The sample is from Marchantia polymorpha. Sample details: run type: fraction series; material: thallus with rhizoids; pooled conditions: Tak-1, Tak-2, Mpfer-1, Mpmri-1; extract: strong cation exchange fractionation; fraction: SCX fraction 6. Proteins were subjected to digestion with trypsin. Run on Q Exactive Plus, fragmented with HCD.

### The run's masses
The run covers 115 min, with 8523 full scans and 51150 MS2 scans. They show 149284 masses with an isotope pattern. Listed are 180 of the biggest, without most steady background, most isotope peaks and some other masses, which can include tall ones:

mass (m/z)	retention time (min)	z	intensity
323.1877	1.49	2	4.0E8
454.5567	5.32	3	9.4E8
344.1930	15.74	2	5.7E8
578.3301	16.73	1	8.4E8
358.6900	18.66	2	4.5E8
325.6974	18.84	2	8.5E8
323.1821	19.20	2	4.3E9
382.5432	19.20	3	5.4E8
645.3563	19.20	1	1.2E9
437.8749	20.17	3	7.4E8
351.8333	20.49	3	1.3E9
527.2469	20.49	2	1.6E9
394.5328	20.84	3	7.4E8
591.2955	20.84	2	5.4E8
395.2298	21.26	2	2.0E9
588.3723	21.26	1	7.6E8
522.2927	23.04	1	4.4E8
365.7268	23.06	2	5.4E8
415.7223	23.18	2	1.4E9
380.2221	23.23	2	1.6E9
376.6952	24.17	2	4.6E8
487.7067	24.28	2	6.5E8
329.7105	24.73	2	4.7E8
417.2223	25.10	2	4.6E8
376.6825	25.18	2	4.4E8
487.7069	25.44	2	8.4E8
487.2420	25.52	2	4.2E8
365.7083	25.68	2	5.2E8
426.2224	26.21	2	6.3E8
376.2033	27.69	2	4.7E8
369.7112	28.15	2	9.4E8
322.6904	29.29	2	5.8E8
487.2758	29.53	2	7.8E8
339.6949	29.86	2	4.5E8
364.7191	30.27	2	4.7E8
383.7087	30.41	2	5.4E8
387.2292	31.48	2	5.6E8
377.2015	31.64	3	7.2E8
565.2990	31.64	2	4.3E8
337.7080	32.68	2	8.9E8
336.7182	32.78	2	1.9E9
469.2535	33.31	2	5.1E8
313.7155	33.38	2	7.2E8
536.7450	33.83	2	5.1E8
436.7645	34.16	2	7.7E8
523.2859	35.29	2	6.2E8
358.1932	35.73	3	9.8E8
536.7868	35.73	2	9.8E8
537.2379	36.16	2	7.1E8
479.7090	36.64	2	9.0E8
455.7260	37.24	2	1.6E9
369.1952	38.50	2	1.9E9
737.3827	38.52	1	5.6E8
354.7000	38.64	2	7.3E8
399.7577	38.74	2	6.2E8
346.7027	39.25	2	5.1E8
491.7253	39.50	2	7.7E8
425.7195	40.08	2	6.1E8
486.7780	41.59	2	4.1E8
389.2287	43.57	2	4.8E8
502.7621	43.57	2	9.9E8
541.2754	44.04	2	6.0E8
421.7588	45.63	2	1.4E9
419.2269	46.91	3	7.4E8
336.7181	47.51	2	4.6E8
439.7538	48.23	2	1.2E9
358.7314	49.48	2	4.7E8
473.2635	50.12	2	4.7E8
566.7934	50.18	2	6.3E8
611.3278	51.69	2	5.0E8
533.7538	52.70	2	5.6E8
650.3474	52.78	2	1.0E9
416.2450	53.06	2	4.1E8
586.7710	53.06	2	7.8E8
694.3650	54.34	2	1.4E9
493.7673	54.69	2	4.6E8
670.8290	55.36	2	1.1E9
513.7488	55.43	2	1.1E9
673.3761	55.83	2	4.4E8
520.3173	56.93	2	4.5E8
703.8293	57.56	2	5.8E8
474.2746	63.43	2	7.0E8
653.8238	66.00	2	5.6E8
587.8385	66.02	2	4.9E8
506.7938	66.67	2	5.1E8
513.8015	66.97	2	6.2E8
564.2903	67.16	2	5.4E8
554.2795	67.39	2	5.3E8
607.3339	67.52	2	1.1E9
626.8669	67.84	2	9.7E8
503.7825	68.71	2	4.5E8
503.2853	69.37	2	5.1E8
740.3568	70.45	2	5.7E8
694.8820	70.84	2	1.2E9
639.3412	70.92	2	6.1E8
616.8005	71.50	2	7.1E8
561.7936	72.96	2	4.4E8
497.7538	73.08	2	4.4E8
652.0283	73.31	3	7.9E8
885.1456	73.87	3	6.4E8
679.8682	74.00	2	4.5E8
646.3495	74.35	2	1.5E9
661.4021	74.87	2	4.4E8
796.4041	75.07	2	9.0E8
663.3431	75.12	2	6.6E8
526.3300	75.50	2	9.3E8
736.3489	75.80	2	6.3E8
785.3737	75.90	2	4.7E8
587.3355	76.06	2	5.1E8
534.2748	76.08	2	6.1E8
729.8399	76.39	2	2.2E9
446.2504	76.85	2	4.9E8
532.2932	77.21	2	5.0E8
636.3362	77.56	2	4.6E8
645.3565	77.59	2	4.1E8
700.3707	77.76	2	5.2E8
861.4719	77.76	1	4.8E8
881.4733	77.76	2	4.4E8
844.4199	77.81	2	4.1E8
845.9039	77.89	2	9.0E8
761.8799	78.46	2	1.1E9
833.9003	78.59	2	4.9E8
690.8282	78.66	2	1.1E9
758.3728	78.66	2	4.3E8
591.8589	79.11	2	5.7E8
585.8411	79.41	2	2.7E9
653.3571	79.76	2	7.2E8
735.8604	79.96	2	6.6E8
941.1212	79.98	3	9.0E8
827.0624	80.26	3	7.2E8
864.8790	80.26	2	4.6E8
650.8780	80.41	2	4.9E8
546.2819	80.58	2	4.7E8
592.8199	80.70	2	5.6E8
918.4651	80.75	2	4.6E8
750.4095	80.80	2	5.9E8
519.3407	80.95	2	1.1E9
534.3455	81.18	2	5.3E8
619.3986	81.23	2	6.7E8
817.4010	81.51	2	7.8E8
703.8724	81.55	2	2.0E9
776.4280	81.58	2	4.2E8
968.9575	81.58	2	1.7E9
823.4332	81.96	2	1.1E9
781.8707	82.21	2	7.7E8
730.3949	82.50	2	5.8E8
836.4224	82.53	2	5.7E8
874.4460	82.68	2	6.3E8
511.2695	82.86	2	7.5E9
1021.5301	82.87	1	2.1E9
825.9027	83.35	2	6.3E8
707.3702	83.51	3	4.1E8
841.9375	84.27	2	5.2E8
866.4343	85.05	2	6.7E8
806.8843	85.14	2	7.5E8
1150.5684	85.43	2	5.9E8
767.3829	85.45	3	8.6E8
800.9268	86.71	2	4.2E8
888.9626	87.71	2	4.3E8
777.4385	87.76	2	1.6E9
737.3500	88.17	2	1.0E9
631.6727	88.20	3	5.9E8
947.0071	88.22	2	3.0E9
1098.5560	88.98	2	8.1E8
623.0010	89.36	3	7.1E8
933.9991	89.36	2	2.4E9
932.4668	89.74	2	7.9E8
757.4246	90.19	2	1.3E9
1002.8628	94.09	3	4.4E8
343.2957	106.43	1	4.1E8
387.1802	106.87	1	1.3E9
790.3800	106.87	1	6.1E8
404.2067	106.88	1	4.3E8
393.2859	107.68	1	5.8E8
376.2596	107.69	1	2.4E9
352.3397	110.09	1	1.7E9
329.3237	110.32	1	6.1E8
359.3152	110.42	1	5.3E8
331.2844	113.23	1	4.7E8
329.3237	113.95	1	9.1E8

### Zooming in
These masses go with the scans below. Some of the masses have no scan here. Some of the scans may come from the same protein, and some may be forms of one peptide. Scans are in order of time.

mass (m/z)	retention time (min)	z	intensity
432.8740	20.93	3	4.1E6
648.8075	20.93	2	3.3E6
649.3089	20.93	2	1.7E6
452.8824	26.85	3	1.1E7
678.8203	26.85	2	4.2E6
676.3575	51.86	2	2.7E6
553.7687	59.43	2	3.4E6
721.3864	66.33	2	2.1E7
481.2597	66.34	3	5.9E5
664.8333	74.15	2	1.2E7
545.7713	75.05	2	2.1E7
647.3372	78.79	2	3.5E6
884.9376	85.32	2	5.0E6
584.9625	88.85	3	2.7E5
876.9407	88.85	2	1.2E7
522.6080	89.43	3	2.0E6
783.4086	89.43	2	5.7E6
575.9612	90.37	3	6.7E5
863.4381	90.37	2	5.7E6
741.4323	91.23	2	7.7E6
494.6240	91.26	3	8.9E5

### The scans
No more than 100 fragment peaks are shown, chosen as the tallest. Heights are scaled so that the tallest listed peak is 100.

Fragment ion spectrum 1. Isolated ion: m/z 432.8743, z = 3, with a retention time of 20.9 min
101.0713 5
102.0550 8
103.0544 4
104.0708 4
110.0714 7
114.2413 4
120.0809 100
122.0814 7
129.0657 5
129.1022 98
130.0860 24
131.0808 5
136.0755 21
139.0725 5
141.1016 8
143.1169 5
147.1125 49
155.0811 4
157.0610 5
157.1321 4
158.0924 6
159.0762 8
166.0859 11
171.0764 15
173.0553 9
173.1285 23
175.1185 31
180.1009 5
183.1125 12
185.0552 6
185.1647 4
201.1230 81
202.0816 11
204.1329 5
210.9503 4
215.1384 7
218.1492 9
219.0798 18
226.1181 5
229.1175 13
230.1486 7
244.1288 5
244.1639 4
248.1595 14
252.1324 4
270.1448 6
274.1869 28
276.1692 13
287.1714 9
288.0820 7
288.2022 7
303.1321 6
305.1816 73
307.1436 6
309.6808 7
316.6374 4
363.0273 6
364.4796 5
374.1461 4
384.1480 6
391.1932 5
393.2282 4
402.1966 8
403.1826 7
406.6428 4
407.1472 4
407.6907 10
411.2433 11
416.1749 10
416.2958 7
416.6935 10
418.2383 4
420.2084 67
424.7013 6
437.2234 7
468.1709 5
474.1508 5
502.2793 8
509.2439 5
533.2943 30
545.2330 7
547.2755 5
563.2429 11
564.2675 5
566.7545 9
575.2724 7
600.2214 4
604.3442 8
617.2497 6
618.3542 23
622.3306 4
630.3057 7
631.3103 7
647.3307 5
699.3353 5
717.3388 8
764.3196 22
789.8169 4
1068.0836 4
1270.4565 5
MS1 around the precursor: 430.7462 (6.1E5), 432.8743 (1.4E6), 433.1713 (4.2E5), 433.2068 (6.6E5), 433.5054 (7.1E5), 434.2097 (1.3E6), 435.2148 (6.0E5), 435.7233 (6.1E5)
Best candidate: FKDGDSNLDGTK
Posterior probability: 0.99
Peak identities: 120.0809 imm. F; 129.1022 y1-H2O+; 130.0860 y1-NH3+; 147.1125 y1+; 230.1486 y2-H2O+; 248.1595 y2+; 276.1692 b2+; 287.1714 y3-H2O+; 288.0820 internal DGD; 305.1816 y3+; 316.6374 b6-H2O++; 374.1461 b7-NH3++; 391.1932 b3+; 402.1966 y4-H2O+; 403.1826 y4-NH3+; 416.1749 internal KDGD; 420.2084 y4+; 533.2943 y5+; 545.2330 b5-H2O+; 563.2429 b5+; 566.7545 b11-H2O++; 575.2724 y11++; 630.3057 y6-NH3+; 647.3307 y6+; 717.3388 y7-NH3+; 764.3196 b7+

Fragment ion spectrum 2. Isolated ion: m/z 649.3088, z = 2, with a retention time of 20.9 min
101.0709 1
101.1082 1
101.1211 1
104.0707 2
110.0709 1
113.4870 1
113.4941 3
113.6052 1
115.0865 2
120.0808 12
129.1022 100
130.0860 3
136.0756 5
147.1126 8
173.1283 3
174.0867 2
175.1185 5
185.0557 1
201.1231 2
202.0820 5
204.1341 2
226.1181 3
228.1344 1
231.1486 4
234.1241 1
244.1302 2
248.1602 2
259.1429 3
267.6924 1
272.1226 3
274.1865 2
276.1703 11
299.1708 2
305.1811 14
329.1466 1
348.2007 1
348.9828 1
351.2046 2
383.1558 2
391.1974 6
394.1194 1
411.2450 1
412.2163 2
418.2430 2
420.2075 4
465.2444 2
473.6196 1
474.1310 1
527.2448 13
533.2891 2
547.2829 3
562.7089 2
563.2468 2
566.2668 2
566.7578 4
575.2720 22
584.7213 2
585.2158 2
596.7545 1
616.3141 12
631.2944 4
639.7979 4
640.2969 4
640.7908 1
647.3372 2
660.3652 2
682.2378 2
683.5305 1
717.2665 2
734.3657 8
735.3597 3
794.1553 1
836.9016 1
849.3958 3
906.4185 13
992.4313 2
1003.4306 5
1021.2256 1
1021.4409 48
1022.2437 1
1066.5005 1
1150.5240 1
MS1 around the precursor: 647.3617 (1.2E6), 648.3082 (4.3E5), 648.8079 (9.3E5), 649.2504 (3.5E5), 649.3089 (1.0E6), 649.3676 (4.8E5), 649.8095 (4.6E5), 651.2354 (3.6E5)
Best candidate: FKDGDSNLDGTK picked at isotope +1
Posterior probability: 0.99
Peak identities: 101.1082 imm. K; 120.0808 imm. F; 129.1022 y1-H2O+; 130.0860 y1-NH3+; 147.1126 y1+; 174.0867 internal SN-CO; 202.0820 internal SN; 228.1344 internal NL; 244.1302 internal KD; 248.1602 y2+; 259.1429 b2-NH3+; 276.1703 b2+; 305.1811 y3+; 391.1974 b3+; 420.2075 y4+; 533.2891 y5+; 563.2468 b5+; 566.2668 y11-H2O++; 575.2720 y11++; 639.7979 p-H2O++; 640.2969 p-NH3++; 647.3372 y6+; 734.3657 y7+; 849.3958 y8+; 906.4185 y9+; 992.4313 b9+; 1003.4306 y10-H2O+; 1021.4409 y10+

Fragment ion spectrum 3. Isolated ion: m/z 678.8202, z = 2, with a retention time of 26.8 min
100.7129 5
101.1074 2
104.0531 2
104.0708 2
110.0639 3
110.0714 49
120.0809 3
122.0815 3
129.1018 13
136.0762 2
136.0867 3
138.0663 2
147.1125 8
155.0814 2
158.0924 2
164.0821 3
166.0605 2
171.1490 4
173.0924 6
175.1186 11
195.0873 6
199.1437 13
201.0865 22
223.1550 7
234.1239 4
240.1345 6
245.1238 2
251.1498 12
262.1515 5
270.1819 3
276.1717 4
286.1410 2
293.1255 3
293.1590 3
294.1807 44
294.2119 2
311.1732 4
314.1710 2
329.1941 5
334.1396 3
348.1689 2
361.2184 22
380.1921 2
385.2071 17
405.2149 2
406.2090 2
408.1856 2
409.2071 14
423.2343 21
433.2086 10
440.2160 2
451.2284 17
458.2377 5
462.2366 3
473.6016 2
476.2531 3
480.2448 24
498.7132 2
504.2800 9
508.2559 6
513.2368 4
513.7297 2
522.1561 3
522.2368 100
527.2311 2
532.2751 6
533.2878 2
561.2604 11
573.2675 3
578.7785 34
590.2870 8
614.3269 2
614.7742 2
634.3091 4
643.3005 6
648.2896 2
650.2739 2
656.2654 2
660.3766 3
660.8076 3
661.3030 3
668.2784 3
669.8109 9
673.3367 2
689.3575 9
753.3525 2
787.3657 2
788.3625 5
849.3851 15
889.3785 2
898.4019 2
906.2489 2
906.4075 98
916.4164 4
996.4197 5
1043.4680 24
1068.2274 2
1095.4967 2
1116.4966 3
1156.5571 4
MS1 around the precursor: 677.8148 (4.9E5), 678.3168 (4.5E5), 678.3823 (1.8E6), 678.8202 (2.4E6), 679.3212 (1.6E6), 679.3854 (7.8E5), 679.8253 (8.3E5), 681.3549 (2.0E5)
Best candidate: AELHGC[+57.0215]VNDVSR
Posterior probability: 0.99
Peak identities: 110.0714 imm. H; 158.0924 y1-NH3+; 173.0924 a2+; 175.1186 y1+; 195.0873 internal HG; 201.0865 b2+; 223.1550 internal LH-CO; 245.1238 y2-NH3+; 251.1498 internal LH; 262.1515 y2+; 314.1710 b3+; 361.2184 y3+; 380.1921 internal ELH; 423.2343 a4+; 451.2284 b4+; 458.2377 y4-H2O+; 498.7132 b9++; 508.2559 b5+; 513.2368 y9-H2O++; 522.2368 y9++; 573.2675 y5-NH3+; 578.7785 y10++; 590.2870 y5+; 643.3005 y11++; 650.2739 b6-H2O+; 668.2784 b6+; 669.8109 p-H2O++; 689.3575 y6+; 849.3851 y7+; 889.3785 y8-NH3+; 906.4075 y8+; 996.4197 b9+; 1043.4680 y9+; 1095.4967 b10+; 1156.5571 y10+

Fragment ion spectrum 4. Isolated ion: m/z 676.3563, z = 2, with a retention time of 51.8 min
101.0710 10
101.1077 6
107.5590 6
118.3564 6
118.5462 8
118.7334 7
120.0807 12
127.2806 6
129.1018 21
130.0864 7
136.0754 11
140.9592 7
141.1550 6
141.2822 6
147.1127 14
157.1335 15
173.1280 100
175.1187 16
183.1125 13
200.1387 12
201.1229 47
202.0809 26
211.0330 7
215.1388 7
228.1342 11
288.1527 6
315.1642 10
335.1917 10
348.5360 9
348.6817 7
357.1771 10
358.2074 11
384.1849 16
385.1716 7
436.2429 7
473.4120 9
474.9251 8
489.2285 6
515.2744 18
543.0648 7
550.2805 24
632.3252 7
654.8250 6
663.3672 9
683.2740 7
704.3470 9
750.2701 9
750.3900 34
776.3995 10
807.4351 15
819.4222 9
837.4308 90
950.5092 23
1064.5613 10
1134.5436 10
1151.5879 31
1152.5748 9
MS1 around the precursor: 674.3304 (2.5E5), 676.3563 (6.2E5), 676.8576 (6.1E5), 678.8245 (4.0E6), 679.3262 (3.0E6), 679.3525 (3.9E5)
Best candidate: SLSNLSSINTSTK
Posterior probability: 0.99
Peak identities: 101.1077 imm. K; 129.1018 y1-H2O+; 130.0864 y1-NH3+; 147.1127 y1+; 173.1280 a2+; 183.1125 b2-H2O+; 200.1387 internal NL-CO; 201.1229 b2+; 202.0809 internal SN; 228.1342 internal NL; 288.1527 b3+; 315.1642 internal LSN; 335.1917 y3+; 384.1849 b4-H2O+; 385.1716 b4-NH3+; 436.2429 y4+; 515.2744 b5+; 550.2805 y5+; 663.3672 y6+; 750.3900 y7+; 819.4222 y8-H2O+; 837.4308 y8+; 950.5092 y9+; 1064.5613 y10+; 1134.5436 y11-NH3+; 1151.5879 y11+

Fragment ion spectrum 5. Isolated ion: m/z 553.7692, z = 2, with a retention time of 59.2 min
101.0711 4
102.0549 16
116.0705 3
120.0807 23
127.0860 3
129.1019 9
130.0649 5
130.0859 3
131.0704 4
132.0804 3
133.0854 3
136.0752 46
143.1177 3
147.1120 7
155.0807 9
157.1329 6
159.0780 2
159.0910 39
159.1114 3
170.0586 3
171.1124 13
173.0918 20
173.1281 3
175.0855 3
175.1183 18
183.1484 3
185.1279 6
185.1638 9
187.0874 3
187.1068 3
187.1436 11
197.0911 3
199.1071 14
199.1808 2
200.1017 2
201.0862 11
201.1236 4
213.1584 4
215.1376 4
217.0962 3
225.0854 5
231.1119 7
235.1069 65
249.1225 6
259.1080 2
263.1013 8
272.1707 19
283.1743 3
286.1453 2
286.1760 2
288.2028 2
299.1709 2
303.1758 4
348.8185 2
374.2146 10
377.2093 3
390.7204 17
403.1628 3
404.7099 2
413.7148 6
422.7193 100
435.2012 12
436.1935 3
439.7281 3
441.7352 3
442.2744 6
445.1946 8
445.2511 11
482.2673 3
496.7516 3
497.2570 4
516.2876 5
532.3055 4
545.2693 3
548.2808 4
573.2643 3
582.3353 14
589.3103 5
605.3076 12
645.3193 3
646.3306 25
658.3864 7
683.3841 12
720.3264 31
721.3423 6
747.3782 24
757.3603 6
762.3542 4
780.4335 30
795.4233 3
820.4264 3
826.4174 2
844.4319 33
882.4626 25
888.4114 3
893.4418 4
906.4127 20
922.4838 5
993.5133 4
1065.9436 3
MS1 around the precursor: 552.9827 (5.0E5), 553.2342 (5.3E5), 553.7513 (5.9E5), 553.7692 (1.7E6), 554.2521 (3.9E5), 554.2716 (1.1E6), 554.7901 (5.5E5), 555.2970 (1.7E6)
Best candidate: DFPTGM[+15.9949]GIPR
Posterior probability: 0.99
Peak identities: 120.0807 imm. F; 175.1183 y1+; 235.1069 a2+; 263.1013 b2+; 272.1707 y2+; 390.7204 y8-CH4SO++; 403.1628 internal PTGM[+15.9949]; 413.7148 y8-H2O++; 422.7193 y8++; 442.2744 y4+; 573.2643 internal PTGM[+15.9949]GI; 582.3353 y6-CH4SO+; 589.3103 y5+; 646.3306 y6+; 683.3841 y7-CH4SO+; 747.3782 y7+; 780.4335 y8-CH4SO+; 826.4174 y8-H2O+; 844.4319 y8+

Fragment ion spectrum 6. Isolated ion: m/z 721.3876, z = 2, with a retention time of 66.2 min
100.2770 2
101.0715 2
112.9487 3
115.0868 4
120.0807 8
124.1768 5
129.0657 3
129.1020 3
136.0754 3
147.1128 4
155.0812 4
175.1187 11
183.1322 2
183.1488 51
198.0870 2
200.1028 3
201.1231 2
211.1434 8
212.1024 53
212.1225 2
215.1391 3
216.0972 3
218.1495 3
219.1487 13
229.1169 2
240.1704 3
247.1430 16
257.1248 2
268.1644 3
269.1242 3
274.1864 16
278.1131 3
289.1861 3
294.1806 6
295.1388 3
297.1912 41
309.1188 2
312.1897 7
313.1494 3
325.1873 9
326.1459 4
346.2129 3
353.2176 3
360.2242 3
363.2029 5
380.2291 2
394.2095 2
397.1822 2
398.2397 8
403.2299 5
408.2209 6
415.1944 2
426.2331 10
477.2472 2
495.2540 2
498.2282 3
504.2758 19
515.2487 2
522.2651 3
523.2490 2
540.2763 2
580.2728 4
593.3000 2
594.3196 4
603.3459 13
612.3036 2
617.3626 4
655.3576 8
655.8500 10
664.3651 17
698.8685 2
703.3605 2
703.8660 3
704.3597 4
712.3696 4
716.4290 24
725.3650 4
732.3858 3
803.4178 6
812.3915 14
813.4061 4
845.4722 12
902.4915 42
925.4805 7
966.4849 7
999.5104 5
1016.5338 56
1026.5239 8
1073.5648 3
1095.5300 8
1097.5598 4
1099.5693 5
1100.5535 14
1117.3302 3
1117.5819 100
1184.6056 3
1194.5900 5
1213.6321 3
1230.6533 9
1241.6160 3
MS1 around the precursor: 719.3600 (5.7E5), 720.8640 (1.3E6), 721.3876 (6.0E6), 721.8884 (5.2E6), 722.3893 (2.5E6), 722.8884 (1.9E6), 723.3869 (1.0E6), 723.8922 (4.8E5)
Best candidate: GGPITNGELVTEVR
Posterior probability: 0.99
Peak identities: 155.0812 internal GP; 175.1187 y1+; 183.1488 internal PI-CO; 198.0870 internal TN-H2O; 201.1231 internal VT; 211.1434 internal PI; 212.1024 b3+; 215.1391 internal IT; 216.0972 internal TN; 229.1169 internal EV; 268.1644 internal GPI; 274.1864 y2+; 294.1806 internal PIT-H2O; 297.1912 a4+; 312.1897 internal PIT; 325.1873 b4+; 398.2397 a5+; 403.2299 y3+; 408.2209 b5-H2O+; 426.2331 b5+; 504.2758 y4+; 522.2651 b6-H2O+; 523.2490 b6-NH3+; 540.2763 b6+; 580.2728 b7-NH3+; 603.3459 y5+; 655.3576 y12-H2O++; 655.8500 y12-NH3++; 664.3651 y12++; 716.4290 y6+; 845.4722 y7+; 902.4915 y8+; 999.5104 y9-NH3+; 1016.5338 y9+; 1099.5693 y10-H2O+; 1100.5535 y10-NH3+; 1117.5819 y10+; 1213.6321 y11-NH3+
Probable co-eluting peptide: AGAGSATLSMAYAAAK, 2+, precursor 720.86. Ions: 129.0657 b2+; 147.1128 y1+; 200.1028 b3+; 218.1495 y2+; 257.1248 b4+; 289.1861 y3+; 360.2242 y4+; 415.1944 b6+; 594.3196 y6+; 725.3650 y7+; 812.3915 y8+; 925.4805 y9+; 1026.5239 y10+; 1097.5598 y11+; 1241.6160 y13+

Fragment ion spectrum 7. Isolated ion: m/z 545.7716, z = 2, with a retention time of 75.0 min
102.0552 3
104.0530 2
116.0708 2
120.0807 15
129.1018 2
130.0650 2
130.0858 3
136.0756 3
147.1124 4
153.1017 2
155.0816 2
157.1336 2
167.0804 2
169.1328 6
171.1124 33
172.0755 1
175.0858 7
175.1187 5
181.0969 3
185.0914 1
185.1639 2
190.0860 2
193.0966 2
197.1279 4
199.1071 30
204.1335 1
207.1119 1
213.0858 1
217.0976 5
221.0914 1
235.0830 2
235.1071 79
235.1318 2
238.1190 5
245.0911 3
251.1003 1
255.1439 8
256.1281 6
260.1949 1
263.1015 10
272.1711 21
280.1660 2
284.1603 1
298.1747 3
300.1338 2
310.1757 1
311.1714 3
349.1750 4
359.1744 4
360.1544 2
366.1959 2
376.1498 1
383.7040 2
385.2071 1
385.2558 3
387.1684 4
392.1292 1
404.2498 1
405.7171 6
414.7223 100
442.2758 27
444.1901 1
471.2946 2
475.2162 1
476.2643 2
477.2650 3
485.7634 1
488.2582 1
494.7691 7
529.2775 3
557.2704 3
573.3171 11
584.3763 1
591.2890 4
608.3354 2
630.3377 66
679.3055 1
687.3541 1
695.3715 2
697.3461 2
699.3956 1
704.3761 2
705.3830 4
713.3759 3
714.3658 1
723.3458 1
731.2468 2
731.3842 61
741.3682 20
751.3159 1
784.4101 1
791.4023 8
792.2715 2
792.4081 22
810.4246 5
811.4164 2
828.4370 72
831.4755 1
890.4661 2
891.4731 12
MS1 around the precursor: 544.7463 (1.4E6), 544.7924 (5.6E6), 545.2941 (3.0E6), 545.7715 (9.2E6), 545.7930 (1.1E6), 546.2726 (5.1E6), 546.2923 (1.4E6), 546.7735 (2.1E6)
Compared with scan 5, the neutral mass is about 16.00 Da lighter. Recurring here: that scan's b2+, y1+, y2+ and y4+. Shifted by that mass, divided by the ion's charge: that scan's y5+ to 573.3171, y6+ to 630.3377, y7+ to 731.3842, y8+ to 828.4370, y8++ to 414.7223.
Best candidate: DFPTGMGIPR
Posterior probability: 0.99
Peak identities: 104.0530 imm. M; 120.0807 imm. F; 171.1124 internal GI; 175.1187 y1+; 235.1071 a2+; 238.1190 internal PTG-H2O; 245.0911 b2-H2O+; 255.1439 y2-NH3+; 256.1281 internal PTG; 263.1015 b2+; 272.1711 y2+; 359.1744 internal GMGI; 360.1544 b3+; 366.1959 y7++; 385.2558 y3+; 387.1684 internal PTGM; 405.7171 y8-H2O++; 414.7223 y8++; 442.2758 y4+; 444.1901 internal PTGMG; 488.2582 y9++; 557.2704 internal PTGMGI; 573.3171 y5+; 630.3377 y6+; 713.3759 y7-H2O+; 731.3842 y7+; 810.4246 y8-H2O+; 811.4164 y8-NH3+; 828.4370 y8+
Probable co-eluting peptide: TPVSLDMLGR, 2+, precursor 544.79. Ions: 199.1071 b2+; 298.1747 b3+; 385.2071 b4+; 476.2643 y4+; 591.2890 y5+; 704.3761 y6+; 791.4023 y7+

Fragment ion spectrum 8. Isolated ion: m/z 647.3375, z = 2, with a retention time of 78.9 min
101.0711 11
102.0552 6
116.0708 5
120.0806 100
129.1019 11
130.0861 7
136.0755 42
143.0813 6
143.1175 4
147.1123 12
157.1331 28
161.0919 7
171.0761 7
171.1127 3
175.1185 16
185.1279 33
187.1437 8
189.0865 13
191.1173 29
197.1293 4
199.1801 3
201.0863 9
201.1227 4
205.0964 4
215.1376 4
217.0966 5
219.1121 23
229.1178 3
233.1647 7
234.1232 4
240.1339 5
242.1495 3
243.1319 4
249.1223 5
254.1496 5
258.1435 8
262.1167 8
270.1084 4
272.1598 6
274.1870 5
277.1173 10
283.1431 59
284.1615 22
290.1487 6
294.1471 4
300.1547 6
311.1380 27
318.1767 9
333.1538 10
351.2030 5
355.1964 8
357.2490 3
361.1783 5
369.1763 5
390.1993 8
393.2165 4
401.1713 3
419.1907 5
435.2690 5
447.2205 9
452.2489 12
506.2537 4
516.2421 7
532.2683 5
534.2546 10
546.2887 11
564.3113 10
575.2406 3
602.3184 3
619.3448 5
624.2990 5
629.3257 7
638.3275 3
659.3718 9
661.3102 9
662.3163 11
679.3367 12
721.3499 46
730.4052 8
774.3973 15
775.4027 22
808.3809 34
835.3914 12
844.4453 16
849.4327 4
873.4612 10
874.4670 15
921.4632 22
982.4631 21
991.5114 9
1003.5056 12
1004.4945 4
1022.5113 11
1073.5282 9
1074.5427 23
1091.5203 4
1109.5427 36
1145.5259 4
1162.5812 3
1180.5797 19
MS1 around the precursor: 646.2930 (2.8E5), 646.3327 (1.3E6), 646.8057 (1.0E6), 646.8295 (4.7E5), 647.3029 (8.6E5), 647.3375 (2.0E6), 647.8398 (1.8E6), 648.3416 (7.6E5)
Best candidate: IASTIEDEFLR
Posterior probability: 0.99
Peak identities: 102.0552 imm. E; 120.0806 imm. F; 157.1331 a2+; 175.1185 y1+; 185.1279 b2+; 254.1496 b3-H2O+; 272.1598 b3+; 355.1964 b4-H2O+; 390.1993 internal EFL; 435.2690 y3+; 564.3113 y4+; 638.3275 p-H2O++; 662.3163 y5-NH3+; 679.3367 y5+; 808.3809 y6+; 921.4632 y7+; 1004.4945 y8-H2O+; 1022.5113 y8+; 1109.5427 y9+; 1180.5797 y10+

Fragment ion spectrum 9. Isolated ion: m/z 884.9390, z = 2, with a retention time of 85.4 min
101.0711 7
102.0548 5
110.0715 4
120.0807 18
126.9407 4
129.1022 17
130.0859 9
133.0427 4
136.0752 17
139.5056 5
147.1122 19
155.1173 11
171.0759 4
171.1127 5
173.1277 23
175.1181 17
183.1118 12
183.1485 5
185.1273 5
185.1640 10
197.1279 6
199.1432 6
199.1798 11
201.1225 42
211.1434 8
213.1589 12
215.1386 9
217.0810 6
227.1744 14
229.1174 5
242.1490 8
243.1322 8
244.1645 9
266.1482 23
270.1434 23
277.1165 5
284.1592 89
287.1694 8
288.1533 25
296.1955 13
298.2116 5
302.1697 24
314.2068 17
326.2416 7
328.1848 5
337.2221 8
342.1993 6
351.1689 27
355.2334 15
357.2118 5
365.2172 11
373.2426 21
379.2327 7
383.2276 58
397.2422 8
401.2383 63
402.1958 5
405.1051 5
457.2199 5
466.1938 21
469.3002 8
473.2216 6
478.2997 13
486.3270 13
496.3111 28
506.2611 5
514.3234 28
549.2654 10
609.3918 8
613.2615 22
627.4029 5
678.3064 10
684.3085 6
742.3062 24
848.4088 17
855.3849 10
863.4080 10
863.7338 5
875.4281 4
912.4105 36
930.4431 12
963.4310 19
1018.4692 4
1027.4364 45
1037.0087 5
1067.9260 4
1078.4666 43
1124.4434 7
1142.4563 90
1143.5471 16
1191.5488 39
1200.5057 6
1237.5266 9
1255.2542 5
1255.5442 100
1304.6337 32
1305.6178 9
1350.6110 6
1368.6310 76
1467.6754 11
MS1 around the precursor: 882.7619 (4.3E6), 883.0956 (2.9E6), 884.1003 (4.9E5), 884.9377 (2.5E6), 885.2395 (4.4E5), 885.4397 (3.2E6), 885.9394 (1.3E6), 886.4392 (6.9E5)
Best candidate: ISTVLLDDGLEFDGM[+15.9949]K
Posterior probability: 0.99
Peak identities: 102.0548 imm. E; 120.0807 imm. F; 129.1022 y1-H2O+; 130.0859 y1-NH3+; 147.1122 y1+; 171.1127 internal GL; 173.1277 a2+; 183.1118 b2-H2O+; 185.1640 internal VL-CO; 199.1798 internal LL-CO; 201.1225 b2+; 213.1589 internal VL; 215.1386 internal LE-CO; 227.1744 internal LL; 229.1174 internal LD; 243.1322 internal LE; 270.1434 internal STV-H2O; 277.1165 y2-NH3+; 284.1592 b3-H2O+; 287.1694 y3-CH4SO+; 288.1533 internal STV; 296.1955 internal TVL-H2O; 302.1697 b3+; 314.2068 internal TVL; 326.2416 internal VLL; 342.1993 internal LLD; 351.1689 y3+; 373.2426 a4+; 383.2276 b4-H2O+; 401.2383 b4+; 402.1958 y4-CH4SO+; 466.1938 y4+; 486.3270 a5+; 496.3111 b5-H2O+; 514.3234 b5+; 549.2654 y5-CH4SO+; 609.3918 b6-H2O+; 613.2615 y5+; 627.4029 b6+; 678.3064 y6-CH4SO+; 742.3062 y6+; 848.4088 y8-CH4SO+; 855.3849 y7+; 912.4105 y8+; 963.4310 y9-CH4SO+; 1027.4364 y9+; 1078.4666 y10-CH4SO+; 1124.4434 y10-H2O+; 1142.4563 y10+; 1191.5488 y11-CH4SO+; 1237.5266 y11-H2O+; 1255.5442 y11+; 1304.6337 y12-CH4SO+; 1350.6110 y12-H2O+; 1368.6310 y12+

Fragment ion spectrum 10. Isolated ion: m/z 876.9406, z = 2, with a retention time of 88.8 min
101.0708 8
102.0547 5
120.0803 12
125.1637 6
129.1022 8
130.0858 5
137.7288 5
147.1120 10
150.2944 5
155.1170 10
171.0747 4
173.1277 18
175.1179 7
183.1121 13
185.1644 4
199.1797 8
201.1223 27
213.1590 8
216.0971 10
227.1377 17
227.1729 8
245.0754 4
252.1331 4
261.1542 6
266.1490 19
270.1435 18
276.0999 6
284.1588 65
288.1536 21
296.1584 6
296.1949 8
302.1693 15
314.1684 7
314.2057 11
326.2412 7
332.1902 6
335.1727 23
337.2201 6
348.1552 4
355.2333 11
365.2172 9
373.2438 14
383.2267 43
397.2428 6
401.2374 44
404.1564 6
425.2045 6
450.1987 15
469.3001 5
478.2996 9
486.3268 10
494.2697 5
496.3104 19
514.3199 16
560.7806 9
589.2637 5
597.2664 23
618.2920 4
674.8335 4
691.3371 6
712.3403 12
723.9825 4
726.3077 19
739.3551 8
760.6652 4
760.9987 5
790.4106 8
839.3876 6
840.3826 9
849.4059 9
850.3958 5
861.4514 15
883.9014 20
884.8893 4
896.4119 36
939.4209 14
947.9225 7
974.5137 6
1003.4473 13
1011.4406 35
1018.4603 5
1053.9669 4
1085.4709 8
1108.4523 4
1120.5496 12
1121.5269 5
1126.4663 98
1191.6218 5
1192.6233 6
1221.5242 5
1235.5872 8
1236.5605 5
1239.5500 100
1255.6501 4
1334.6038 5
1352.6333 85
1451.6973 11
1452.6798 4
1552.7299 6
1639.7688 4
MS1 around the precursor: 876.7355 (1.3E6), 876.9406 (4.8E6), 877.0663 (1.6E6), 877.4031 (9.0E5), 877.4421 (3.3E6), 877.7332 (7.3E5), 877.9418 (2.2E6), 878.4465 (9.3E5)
Against scan 9, the neutral mass is about 16.00 Da lighter. The peaks in common include that scan's b2+, b3+, b4+, b5+ and y1+. Shifted by that mass: that scan's y3+ to 335.1727, y4+ to 450.1987, y5+ to 597.2664, y6+ to 726.3077, y7+ to 839.3876.
Best candidate: ISTVLLDDGLEFDGMK
Posterior probability: 0.99
Peak identities: 102.0547 imm. E; 120.0803 imm. F; 129.1022 y1-H2O+; 130.0858 y1-NH3+; 147.1120 y1+; 173.1277 a2+; 183.1121 b2-H2O+; 185.1644 internal VL-CO; 199.1797 internal LL-CO; 201.1223 b2+; 213.1590 internal VL; 227.1729 internal LL; 270.1435 internal STV-H2O; 284.1588 b3-H2O+; 288.1536 internal STV; 296.1949 internal TVL-H2O; 302.1693 b3+; 314.2057 internal TVL; 326.2412 internal VLL; 335.1727 y3+; 373.2438 a4+; 383.2267 b4-H2O+; 401.2374 b4+; 450.1987 y4+; 486.3268 a5+; 496.3104 b5-H2O+; 514.3199 b5+; 597.2664 y5+; 726.3077 y6+; 839.3876 y7+; 896.4119 y8+; 1011.4406 y9+; 1108.4523 y10-H2O+; 1126.4663 y10+; 1239.5500 y11+; 1352.6333 y12+; 1451.6973 y13+; 1639.7688 y15+

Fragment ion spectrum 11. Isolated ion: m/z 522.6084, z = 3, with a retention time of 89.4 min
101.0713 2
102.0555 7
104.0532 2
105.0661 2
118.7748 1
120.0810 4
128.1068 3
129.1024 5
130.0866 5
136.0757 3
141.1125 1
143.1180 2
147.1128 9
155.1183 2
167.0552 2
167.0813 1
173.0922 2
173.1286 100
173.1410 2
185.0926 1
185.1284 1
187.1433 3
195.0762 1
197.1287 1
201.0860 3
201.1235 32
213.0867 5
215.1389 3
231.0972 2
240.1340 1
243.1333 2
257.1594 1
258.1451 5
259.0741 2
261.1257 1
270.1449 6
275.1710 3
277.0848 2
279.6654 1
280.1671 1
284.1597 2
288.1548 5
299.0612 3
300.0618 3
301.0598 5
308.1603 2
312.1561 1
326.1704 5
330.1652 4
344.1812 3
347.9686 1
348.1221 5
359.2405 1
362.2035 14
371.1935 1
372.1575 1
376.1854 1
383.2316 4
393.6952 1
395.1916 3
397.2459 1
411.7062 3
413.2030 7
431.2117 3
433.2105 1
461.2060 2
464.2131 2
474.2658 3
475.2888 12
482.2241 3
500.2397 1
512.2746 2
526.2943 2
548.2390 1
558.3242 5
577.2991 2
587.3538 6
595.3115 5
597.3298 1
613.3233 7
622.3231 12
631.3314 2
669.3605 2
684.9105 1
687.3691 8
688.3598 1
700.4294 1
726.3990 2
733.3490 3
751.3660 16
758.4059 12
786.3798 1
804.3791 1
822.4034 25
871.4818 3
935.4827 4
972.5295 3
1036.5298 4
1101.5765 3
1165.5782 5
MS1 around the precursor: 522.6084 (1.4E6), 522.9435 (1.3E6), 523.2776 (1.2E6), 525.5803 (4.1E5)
Best candidate: SLSIETLAEM[+15.9949]LSQK
Posterior probability: 0.99
Peak identities: 101.0713 imm. Q; 102.0555 imm. E; 104.0532 imm. M; 129.1024 y1-H2O+; 130.0866 y1-NH3+; 147.1128 y1+; 173.0922 y3-NH3++; 173.1286 a2+; 185.1284 internal LA; 187.1433 internal TL-CO; 197.1287 internal TL-H2O; 201.0860 internal AE; 201.1235 b2+; 213.0867 internal ET-H2O; 215.1389 internal TL; 231.0972 internal ET; 243.1333 internal IE; 257.1594 y2-H2O+; 258.1451 y2-NH3+; 259.0741 internal EM[+15.9949]-H2O; 261.1257 internal M[+15.9949]L; 270.1449 b3-H2O+; 275.1710 y2+; 277.0848 internal EM[+15.9949]; 288.1548 b3+; 312.1561 internal SIE-H2O; 326.1704 internal IET-H2O; 330.1652 internal SIE; 344.1812 internal IET; 348.1221 internal AEM[+15.9949]; 362.2035 y3+; 376.1854 y6++; 383.2316 b4-H2O+; 411.7062 y7++; 431.2117 internal SIET; 461.2060 internal LAEM[+15.9949]; 475.2888 y4+; 512.2746 b5-H2O+; 558.3242 y5-CH4SO+; 613.3233 b6-H2O+; 622.3231 y5+; 631.3314 b6+; 687.3691 y6-CH4SO+; 726.3990 b7-H2O+; 733.3490 y6-H2O+; 751.3660 y6+; 758.4059 y7-CH4SO+; 822.4034 y7+; 935.4827 y8+; 1036.5298 y9+; 1101.5765 y10-CH4SO+; 1165.5782 y10+

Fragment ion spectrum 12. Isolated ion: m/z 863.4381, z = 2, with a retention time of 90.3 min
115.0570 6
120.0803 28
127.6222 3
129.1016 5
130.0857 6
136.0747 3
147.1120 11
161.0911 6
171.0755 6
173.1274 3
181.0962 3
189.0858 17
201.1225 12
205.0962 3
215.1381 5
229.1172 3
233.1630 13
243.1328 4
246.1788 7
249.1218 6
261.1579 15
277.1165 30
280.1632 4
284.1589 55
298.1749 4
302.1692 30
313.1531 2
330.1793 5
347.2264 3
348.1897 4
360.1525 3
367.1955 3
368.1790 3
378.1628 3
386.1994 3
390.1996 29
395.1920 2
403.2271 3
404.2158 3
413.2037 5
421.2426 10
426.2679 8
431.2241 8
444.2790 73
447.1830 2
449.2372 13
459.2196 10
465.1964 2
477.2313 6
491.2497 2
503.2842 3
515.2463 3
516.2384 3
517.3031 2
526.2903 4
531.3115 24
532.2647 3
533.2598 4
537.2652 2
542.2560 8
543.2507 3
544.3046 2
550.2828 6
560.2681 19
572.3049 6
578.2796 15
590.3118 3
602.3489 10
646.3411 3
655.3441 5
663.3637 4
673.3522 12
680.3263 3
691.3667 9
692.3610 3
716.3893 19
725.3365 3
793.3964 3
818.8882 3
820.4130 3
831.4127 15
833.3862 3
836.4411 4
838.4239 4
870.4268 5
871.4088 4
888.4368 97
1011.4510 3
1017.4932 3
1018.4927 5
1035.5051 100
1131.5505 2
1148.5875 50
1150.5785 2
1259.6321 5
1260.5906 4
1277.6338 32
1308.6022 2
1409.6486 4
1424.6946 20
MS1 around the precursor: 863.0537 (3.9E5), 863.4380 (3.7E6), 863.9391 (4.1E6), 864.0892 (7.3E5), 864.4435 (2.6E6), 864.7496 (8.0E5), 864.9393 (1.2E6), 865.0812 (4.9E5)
Best candidate: TSLFELFGDNASPTVK
Posterior probability: 0.99
Peak identities: 120.0803 imm. F; 129.1016 y1-H2O+; 130.0857 y1-NH3+; 147.1120 y1+; 161.0911 a2+; 171.0755 b2-H2O+; 173.1274 internal SL-CO; 189.0858 b2+; 201.1225 internal SL; 205.0962 internal FG; 215.1381 internal EL-CO; 233.1630 internal LF-CO; 243.1328 internal EL; 246.1788 y2+; 249.1218 internal FE-CO; 261.1579 internal LF; 277.1165 internal FE; 280.1632 internal PTV-H2O; 284.1589 b3-H2O+; 298.1749 internal PTV; 302.1692 b3+; 330.1793 internal SLF-H2O; 347.2264 y3+; 348.1897 internal SLF; 390.1996 internal LFE; 421.2426 a4+; 426.2679 y4-H2O+; 431.2241 b4-H2O+; 444.2790 y4+; 449.2372 b4+; 477.2313 internal SLFE; 503.2842 internal LFEL; 531.3115 y5+; 537.2652 internal FELF; 550.2828 a5+; 560.2681 b5-H2O+; 578.2796 b5+; 602.3489 y6+; 663.3637 a6+; 673.3522 b6-H2O+; 691.3667 b6+; 716.3893 y7+; 820.4130 b7-H2O+; 831.4127 y8+; 838.4239 b7+; 870.4268 y9-H2O+; 871.4088 y9-NH3+; 888.4368 y9+; 1017.4932 y10-H2O+; 1035.5051 y10+; 1148.5875 y11+; 1277.6338 y12+; 1424.6946 y13+

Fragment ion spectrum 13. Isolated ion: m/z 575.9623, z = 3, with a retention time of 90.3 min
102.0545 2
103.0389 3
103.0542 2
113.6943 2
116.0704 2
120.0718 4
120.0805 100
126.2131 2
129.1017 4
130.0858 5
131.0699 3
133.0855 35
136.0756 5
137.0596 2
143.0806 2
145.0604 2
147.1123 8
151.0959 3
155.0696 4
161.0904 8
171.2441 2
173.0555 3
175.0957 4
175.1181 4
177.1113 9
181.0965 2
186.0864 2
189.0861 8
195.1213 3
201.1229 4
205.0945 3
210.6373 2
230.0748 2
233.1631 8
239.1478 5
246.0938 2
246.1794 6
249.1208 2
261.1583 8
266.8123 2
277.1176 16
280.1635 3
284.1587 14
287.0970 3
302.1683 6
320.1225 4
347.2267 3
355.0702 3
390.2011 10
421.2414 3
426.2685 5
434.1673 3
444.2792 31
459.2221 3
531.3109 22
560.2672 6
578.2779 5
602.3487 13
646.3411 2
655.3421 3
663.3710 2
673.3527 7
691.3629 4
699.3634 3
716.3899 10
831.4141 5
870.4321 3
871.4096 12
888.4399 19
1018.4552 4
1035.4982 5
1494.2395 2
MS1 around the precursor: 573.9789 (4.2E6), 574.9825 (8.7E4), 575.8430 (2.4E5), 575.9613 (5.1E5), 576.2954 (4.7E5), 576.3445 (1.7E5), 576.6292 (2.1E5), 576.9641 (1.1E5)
The same neutral mass as scan 12, at another charge and at about the same time. Recurring here: scan 12's y3+, y4+, y5+, y6+, y7+, y8+, y9+ and y10+.
Best candidate: TSLFELFGDNASPTVK
Posterior probability: 0.99
Peak identities: 102.0545 imm. E; 120.0805 imm. F; 129.1017 y1-H2O+; 130.0858 y1-NH3+; 145.0604 internal GD-CO; 147.1123 y1+; 161.0904 a2+; 173.0555 internal GD; 186.0864 internal NA; 189.0861 b2+; 201.1229 internal SL; 205.0945 internal FG; 230.0748 internal DN; 233.1631 internal LF-CO; 246.1794 y2+; 249.1208 internal FE-CO; 261.1583 internal LF; 277.1176 internal FE; 284.1587 b3-H2O+; 287.0970 internal GDN; 302.1683 b3+; 320.1225 internal FGD; 347.2267 y3+; 390.2011 internal LFE; 426.2685 y4-H2O+; 434.1673 internal FGDN; 444.2792 y4+; 531.3109 y5+; 560.2672 b5-H2O+; 578.2779 b5+; 602.3487 y6+; 663.3710 a6+; 673.3527 b6-H2O+; 691.3629 b6+; 699.3634 y7-NH3+; 716.3899 y7+; 831.4141 y8+; 870.4321 y9-H2O+; 871.4096 y9-NH3+; 888.4399 y9+; 1035.4982 y10+

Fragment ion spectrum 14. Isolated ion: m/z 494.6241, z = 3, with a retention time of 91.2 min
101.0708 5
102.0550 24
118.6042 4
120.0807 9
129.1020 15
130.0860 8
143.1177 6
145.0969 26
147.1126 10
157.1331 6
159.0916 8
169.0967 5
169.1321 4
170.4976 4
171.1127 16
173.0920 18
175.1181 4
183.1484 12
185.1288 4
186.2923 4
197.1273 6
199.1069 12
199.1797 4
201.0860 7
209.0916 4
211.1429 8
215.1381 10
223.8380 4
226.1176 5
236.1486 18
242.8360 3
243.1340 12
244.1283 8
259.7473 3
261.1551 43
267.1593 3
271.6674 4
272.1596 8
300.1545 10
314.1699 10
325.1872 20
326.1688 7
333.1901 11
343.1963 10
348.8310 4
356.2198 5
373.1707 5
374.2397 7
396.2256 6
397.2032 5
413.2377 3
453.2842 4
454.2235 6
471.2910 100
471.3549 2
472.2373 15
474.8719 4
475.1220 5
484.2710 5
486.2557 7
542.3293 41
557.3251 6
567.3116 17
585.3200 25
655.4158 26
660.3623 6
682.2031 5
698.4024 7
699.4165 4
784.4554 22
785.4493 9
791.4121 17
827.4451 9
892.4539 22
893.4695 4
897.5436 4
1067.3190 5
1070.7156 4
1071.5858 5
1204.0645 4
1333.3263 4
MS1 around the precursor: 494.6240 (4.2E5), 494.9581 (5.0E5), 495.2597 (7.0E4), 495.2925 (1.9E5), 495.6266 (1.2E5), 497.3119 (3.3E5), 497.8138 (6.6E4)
Best candidate: TAVAELLELAPINK
Posterior probability: 0.99
Peak identities: 102.0550 imm. E; 129.1020 y1-H2O+; 130.0860 y1-NH3+; 143.1177 internal AV-CO; 145.0969 a2+; 147.1126 y1+; 157.1331 internal LA-CO; 169.0967 internal AP; 171.1127 internal AV; 173.0920 b2+; 183.1484 internal PI-CO; 185.1288 internal LA; 201.0860 internal AE; 211.1429 internal PI; 215.1381 internal EL-CO; 236.1486 y4++; 243.1340 internal EL; 244.1283 y2-NH3+; 261.1551 y2+; 271.6674 y5++; 272.1596 b3+; 300.1545 internal VAE; 314.1699 internal AEL; 325.1872 b4-H2O+; 343.1963 b4+; 356.2198 internal ELL; 374.2397 y3+; 396.2256 internal APIN; 413.2377 internal VAEL; 453.2842 y4-H2O+; 454.2235 b5-H2O+; 471.2910 y4+; 472.2373 b5+; 542.3293 y5+; 557.3251 a6+; 567.3116 b6-H2O+; 585.3200 b6+; 655.4158 y6+; 698.4024 b7+; 784.4554 y7+; 827.4451 b8+; 897.5436 y8+

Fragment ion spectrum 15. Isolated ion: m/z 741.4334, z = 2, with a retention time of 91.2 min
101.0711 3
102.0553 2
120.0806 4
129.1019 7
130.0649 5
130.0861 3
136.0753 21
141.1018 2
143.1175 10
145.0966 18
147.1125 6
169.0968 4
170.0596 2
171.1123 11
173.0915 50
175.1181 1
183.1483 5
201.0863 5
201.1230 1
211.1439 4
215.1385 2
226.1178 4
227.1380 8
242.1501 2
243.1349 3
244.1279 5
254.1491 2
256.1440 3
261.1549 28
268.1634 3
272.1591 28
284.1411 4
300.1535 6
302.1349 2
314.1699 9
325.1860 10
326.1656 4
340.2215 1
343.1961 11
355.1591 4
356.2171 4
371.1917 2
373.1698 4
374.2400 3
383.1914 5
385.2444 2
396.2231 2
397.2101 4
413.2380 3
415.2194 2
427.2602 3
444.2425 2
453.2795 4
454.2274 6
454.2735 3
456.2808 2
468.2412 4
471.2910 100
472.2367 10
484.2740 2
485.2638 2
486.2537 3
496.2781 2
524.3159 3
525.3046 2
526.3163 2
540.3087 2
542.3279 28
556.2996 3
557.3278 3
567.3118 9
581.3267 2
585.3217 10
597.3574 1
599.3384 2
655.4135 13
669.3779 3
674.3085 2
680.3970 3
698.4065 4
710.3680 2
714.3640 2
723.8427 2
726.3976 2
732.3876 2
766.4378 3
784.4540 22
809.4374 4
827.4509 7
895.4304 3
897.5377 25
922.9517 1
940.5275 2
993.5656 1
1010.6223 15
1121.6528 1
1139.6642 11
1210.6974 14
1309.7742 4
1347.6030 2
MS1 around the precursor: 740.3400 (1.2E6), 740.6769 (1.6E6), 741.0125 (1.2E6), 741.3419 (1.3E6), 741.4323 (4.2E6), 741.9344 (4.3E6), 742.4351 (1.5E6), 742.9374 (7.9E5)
The same neutral mass as scan 14, at another charge and at about the same time. Recurring here: scan 14's y1+, y2+, y3+, y4+, y5+, y6+, y7+ and y8+.
Best candidate: TAVAELLELAPINK
Posterior probability: 0.99
Peak identities: 102.0553 imm. E; 129.1019 y1-H2O+; 130.0861 y1-NH3+; 141.1018 internal AP-CO; 143.1175 internal AV-CO; 145.0966 a2+; 147.1125 y1+; 169.0968 internal AP; 171.1123 internal AV; 173.0915 b2+; 183.1483 internal PI-CO; 201.0863 internal AE; 211.1439 internal PI; 215.1385 internal EL-CO; 242.1501 internal AVA; 243.1349 internal EL; 244.1279 y2-NH3+; 254.1491 b3-H2O+; 261.1549 y2+; 272.1591 b3+; 300.1535 internal VAE; 314.1699 internal AEL; 325.1860 b4-H2O+; 343.1961 b4+; 356.2171 internal ELL; 371.1917 internal AVAE; 374.2400 y3+; 396.2231 internal APIN; 413.2380 internal VAEL; 444.2425 a5+; 453.2795 y4-H2O+; 454.2274 b5-H2O+; 471.2910 y4+; 472.2367 b5+; 525.3046 y5-NH3+; 542.3279 y5+; 557.3278 a6+; 567.3118 b6-H2O+; 585.3217 b6+; 655.4135 y6+; 680.3970 b7-H2O+; 698.4065 b7+; 766.4378 y7-H2O+; 784.4540 y7+; 809.4374 b8-H2O+; 827.4509 b8+; 897.5377 y8+; 940.5275 b9+; 993.5656 b10-H2O+; 1010.6223 y9+; 1121.6528 y10-H2O+; 1139.6642 y10+; 1210.6974 y11+; 1309.7742 y12+

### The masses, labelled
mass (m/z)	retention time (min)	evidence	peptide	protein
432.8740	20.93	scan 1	FKDGDSNLDGTK	RRM domain-containing protein (A0A176WNL9)
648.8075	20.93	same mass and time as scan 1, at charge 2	FKDGDSNLDGTK	RRM domain-containing protein (A0A176WNL9)
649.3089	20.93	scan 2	FKDGDSNLDGTK picked at isotope +1	RRM domain-containing protein (A0A176WNL9)
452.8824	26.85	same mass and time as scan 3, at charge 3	AELHGC[+57.0215]VNDVSR	Peptidase C14 caspase domain-containing protein (A0A176VDT2)
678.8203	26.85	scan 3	AELHGC[+57.0215]VNDVSR	Peptidase C14 caspase domain-containing protein (A0A176VDT2)
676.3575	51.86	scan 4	SLSNLSSINTSTK	RRM domain-containing protein (A0A176WNL9)
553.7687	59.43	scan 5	DFPTGM[+15.9949]GIPR	Peptidase C14 caspase domain-containing protein (A0A176VDT2)
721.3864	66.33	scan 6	GGPITNGELVTEVR	Peptidase C14 caspase domain-containing protein (A0A176VDT2)
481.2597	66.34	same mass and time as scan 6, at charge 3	GGPITNGELVTEVR	Peptidase C14 caspase domain-containing protein (A0A176VDT2)
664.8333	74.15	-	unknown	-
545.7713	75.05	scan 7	DFPTGMGIPR	Peptidase C14 caspase domain-containing protein (A0A176VDT2)
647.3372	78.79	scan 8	IASTIEDEFLR	RRM domain-containing protein (A0A176WNL9)
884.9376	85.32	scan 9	ISTVLLDDGLEFDGM[+15.9949]K	GS catalytic domain-containing protein (A0AAF6BLV0)
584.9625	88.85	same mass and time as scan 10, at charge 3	ISTVLLDDGLEFDGMK	GS catalytic domain-containing protein (A0AAF6BLV0)
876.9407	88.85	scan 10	ISTVLLDDGLEFDGMK	GS catalytic domain-containing protein (A0AAF6BLV0)
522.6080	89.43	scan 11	SLSIETLAEM[+15.9949]LSQK	Peptidase C14 caspase domain-containing protein (A0A176VDT2)
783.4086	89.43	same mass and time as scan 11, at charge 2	SLSIETLAEM[+15.9949]LSQK	Peptidase C14 caspase domain-containing protein (A0A176VDT2)
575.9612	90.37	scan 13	TSLFELFGDNASPTVK	Peptidase C14 caspase domain-containing protein (A0A176VDT2)
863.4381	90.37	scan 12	TSLFELFGDNASPTVK	Peptidase C14 caspase domain-containing protein (A0A176VDT2)
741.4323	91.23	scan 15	TAVAELLELAPINK	GS catalytic domain-containing protein (A0AAF6BLV0)
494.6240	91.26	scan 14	TAVAELLELAPINK	GS catalytic domain-containing protein (A0AAF6BLV0)

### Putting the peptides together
- Scans 1, 2, 4 and 8: 3 peptides of RRM domain-containing protein (AXG93_1593s1700, A0A176WNL9). These scans cover residues 284-294, 478-489 and 841-853 of its 1045 residues.
- Scans 3, 5, 6, 7, 11, 12 and 13: 5 peptides of Peptidase C14 caspase domain-containing protein (AXG93_163s1010, A0A176VDT2). These scans cover residues 17-28, 159-168, 220-233, 245-260 and 385-398 of its 451 residues.
- Scans 9, 10, 14 and 15: 2 peptides of GS catalytic domain-containing protein (Mp_5g24520, A0AAF6BLV0). These scans cover residues 108-123 and 320-333 of its 863 residues.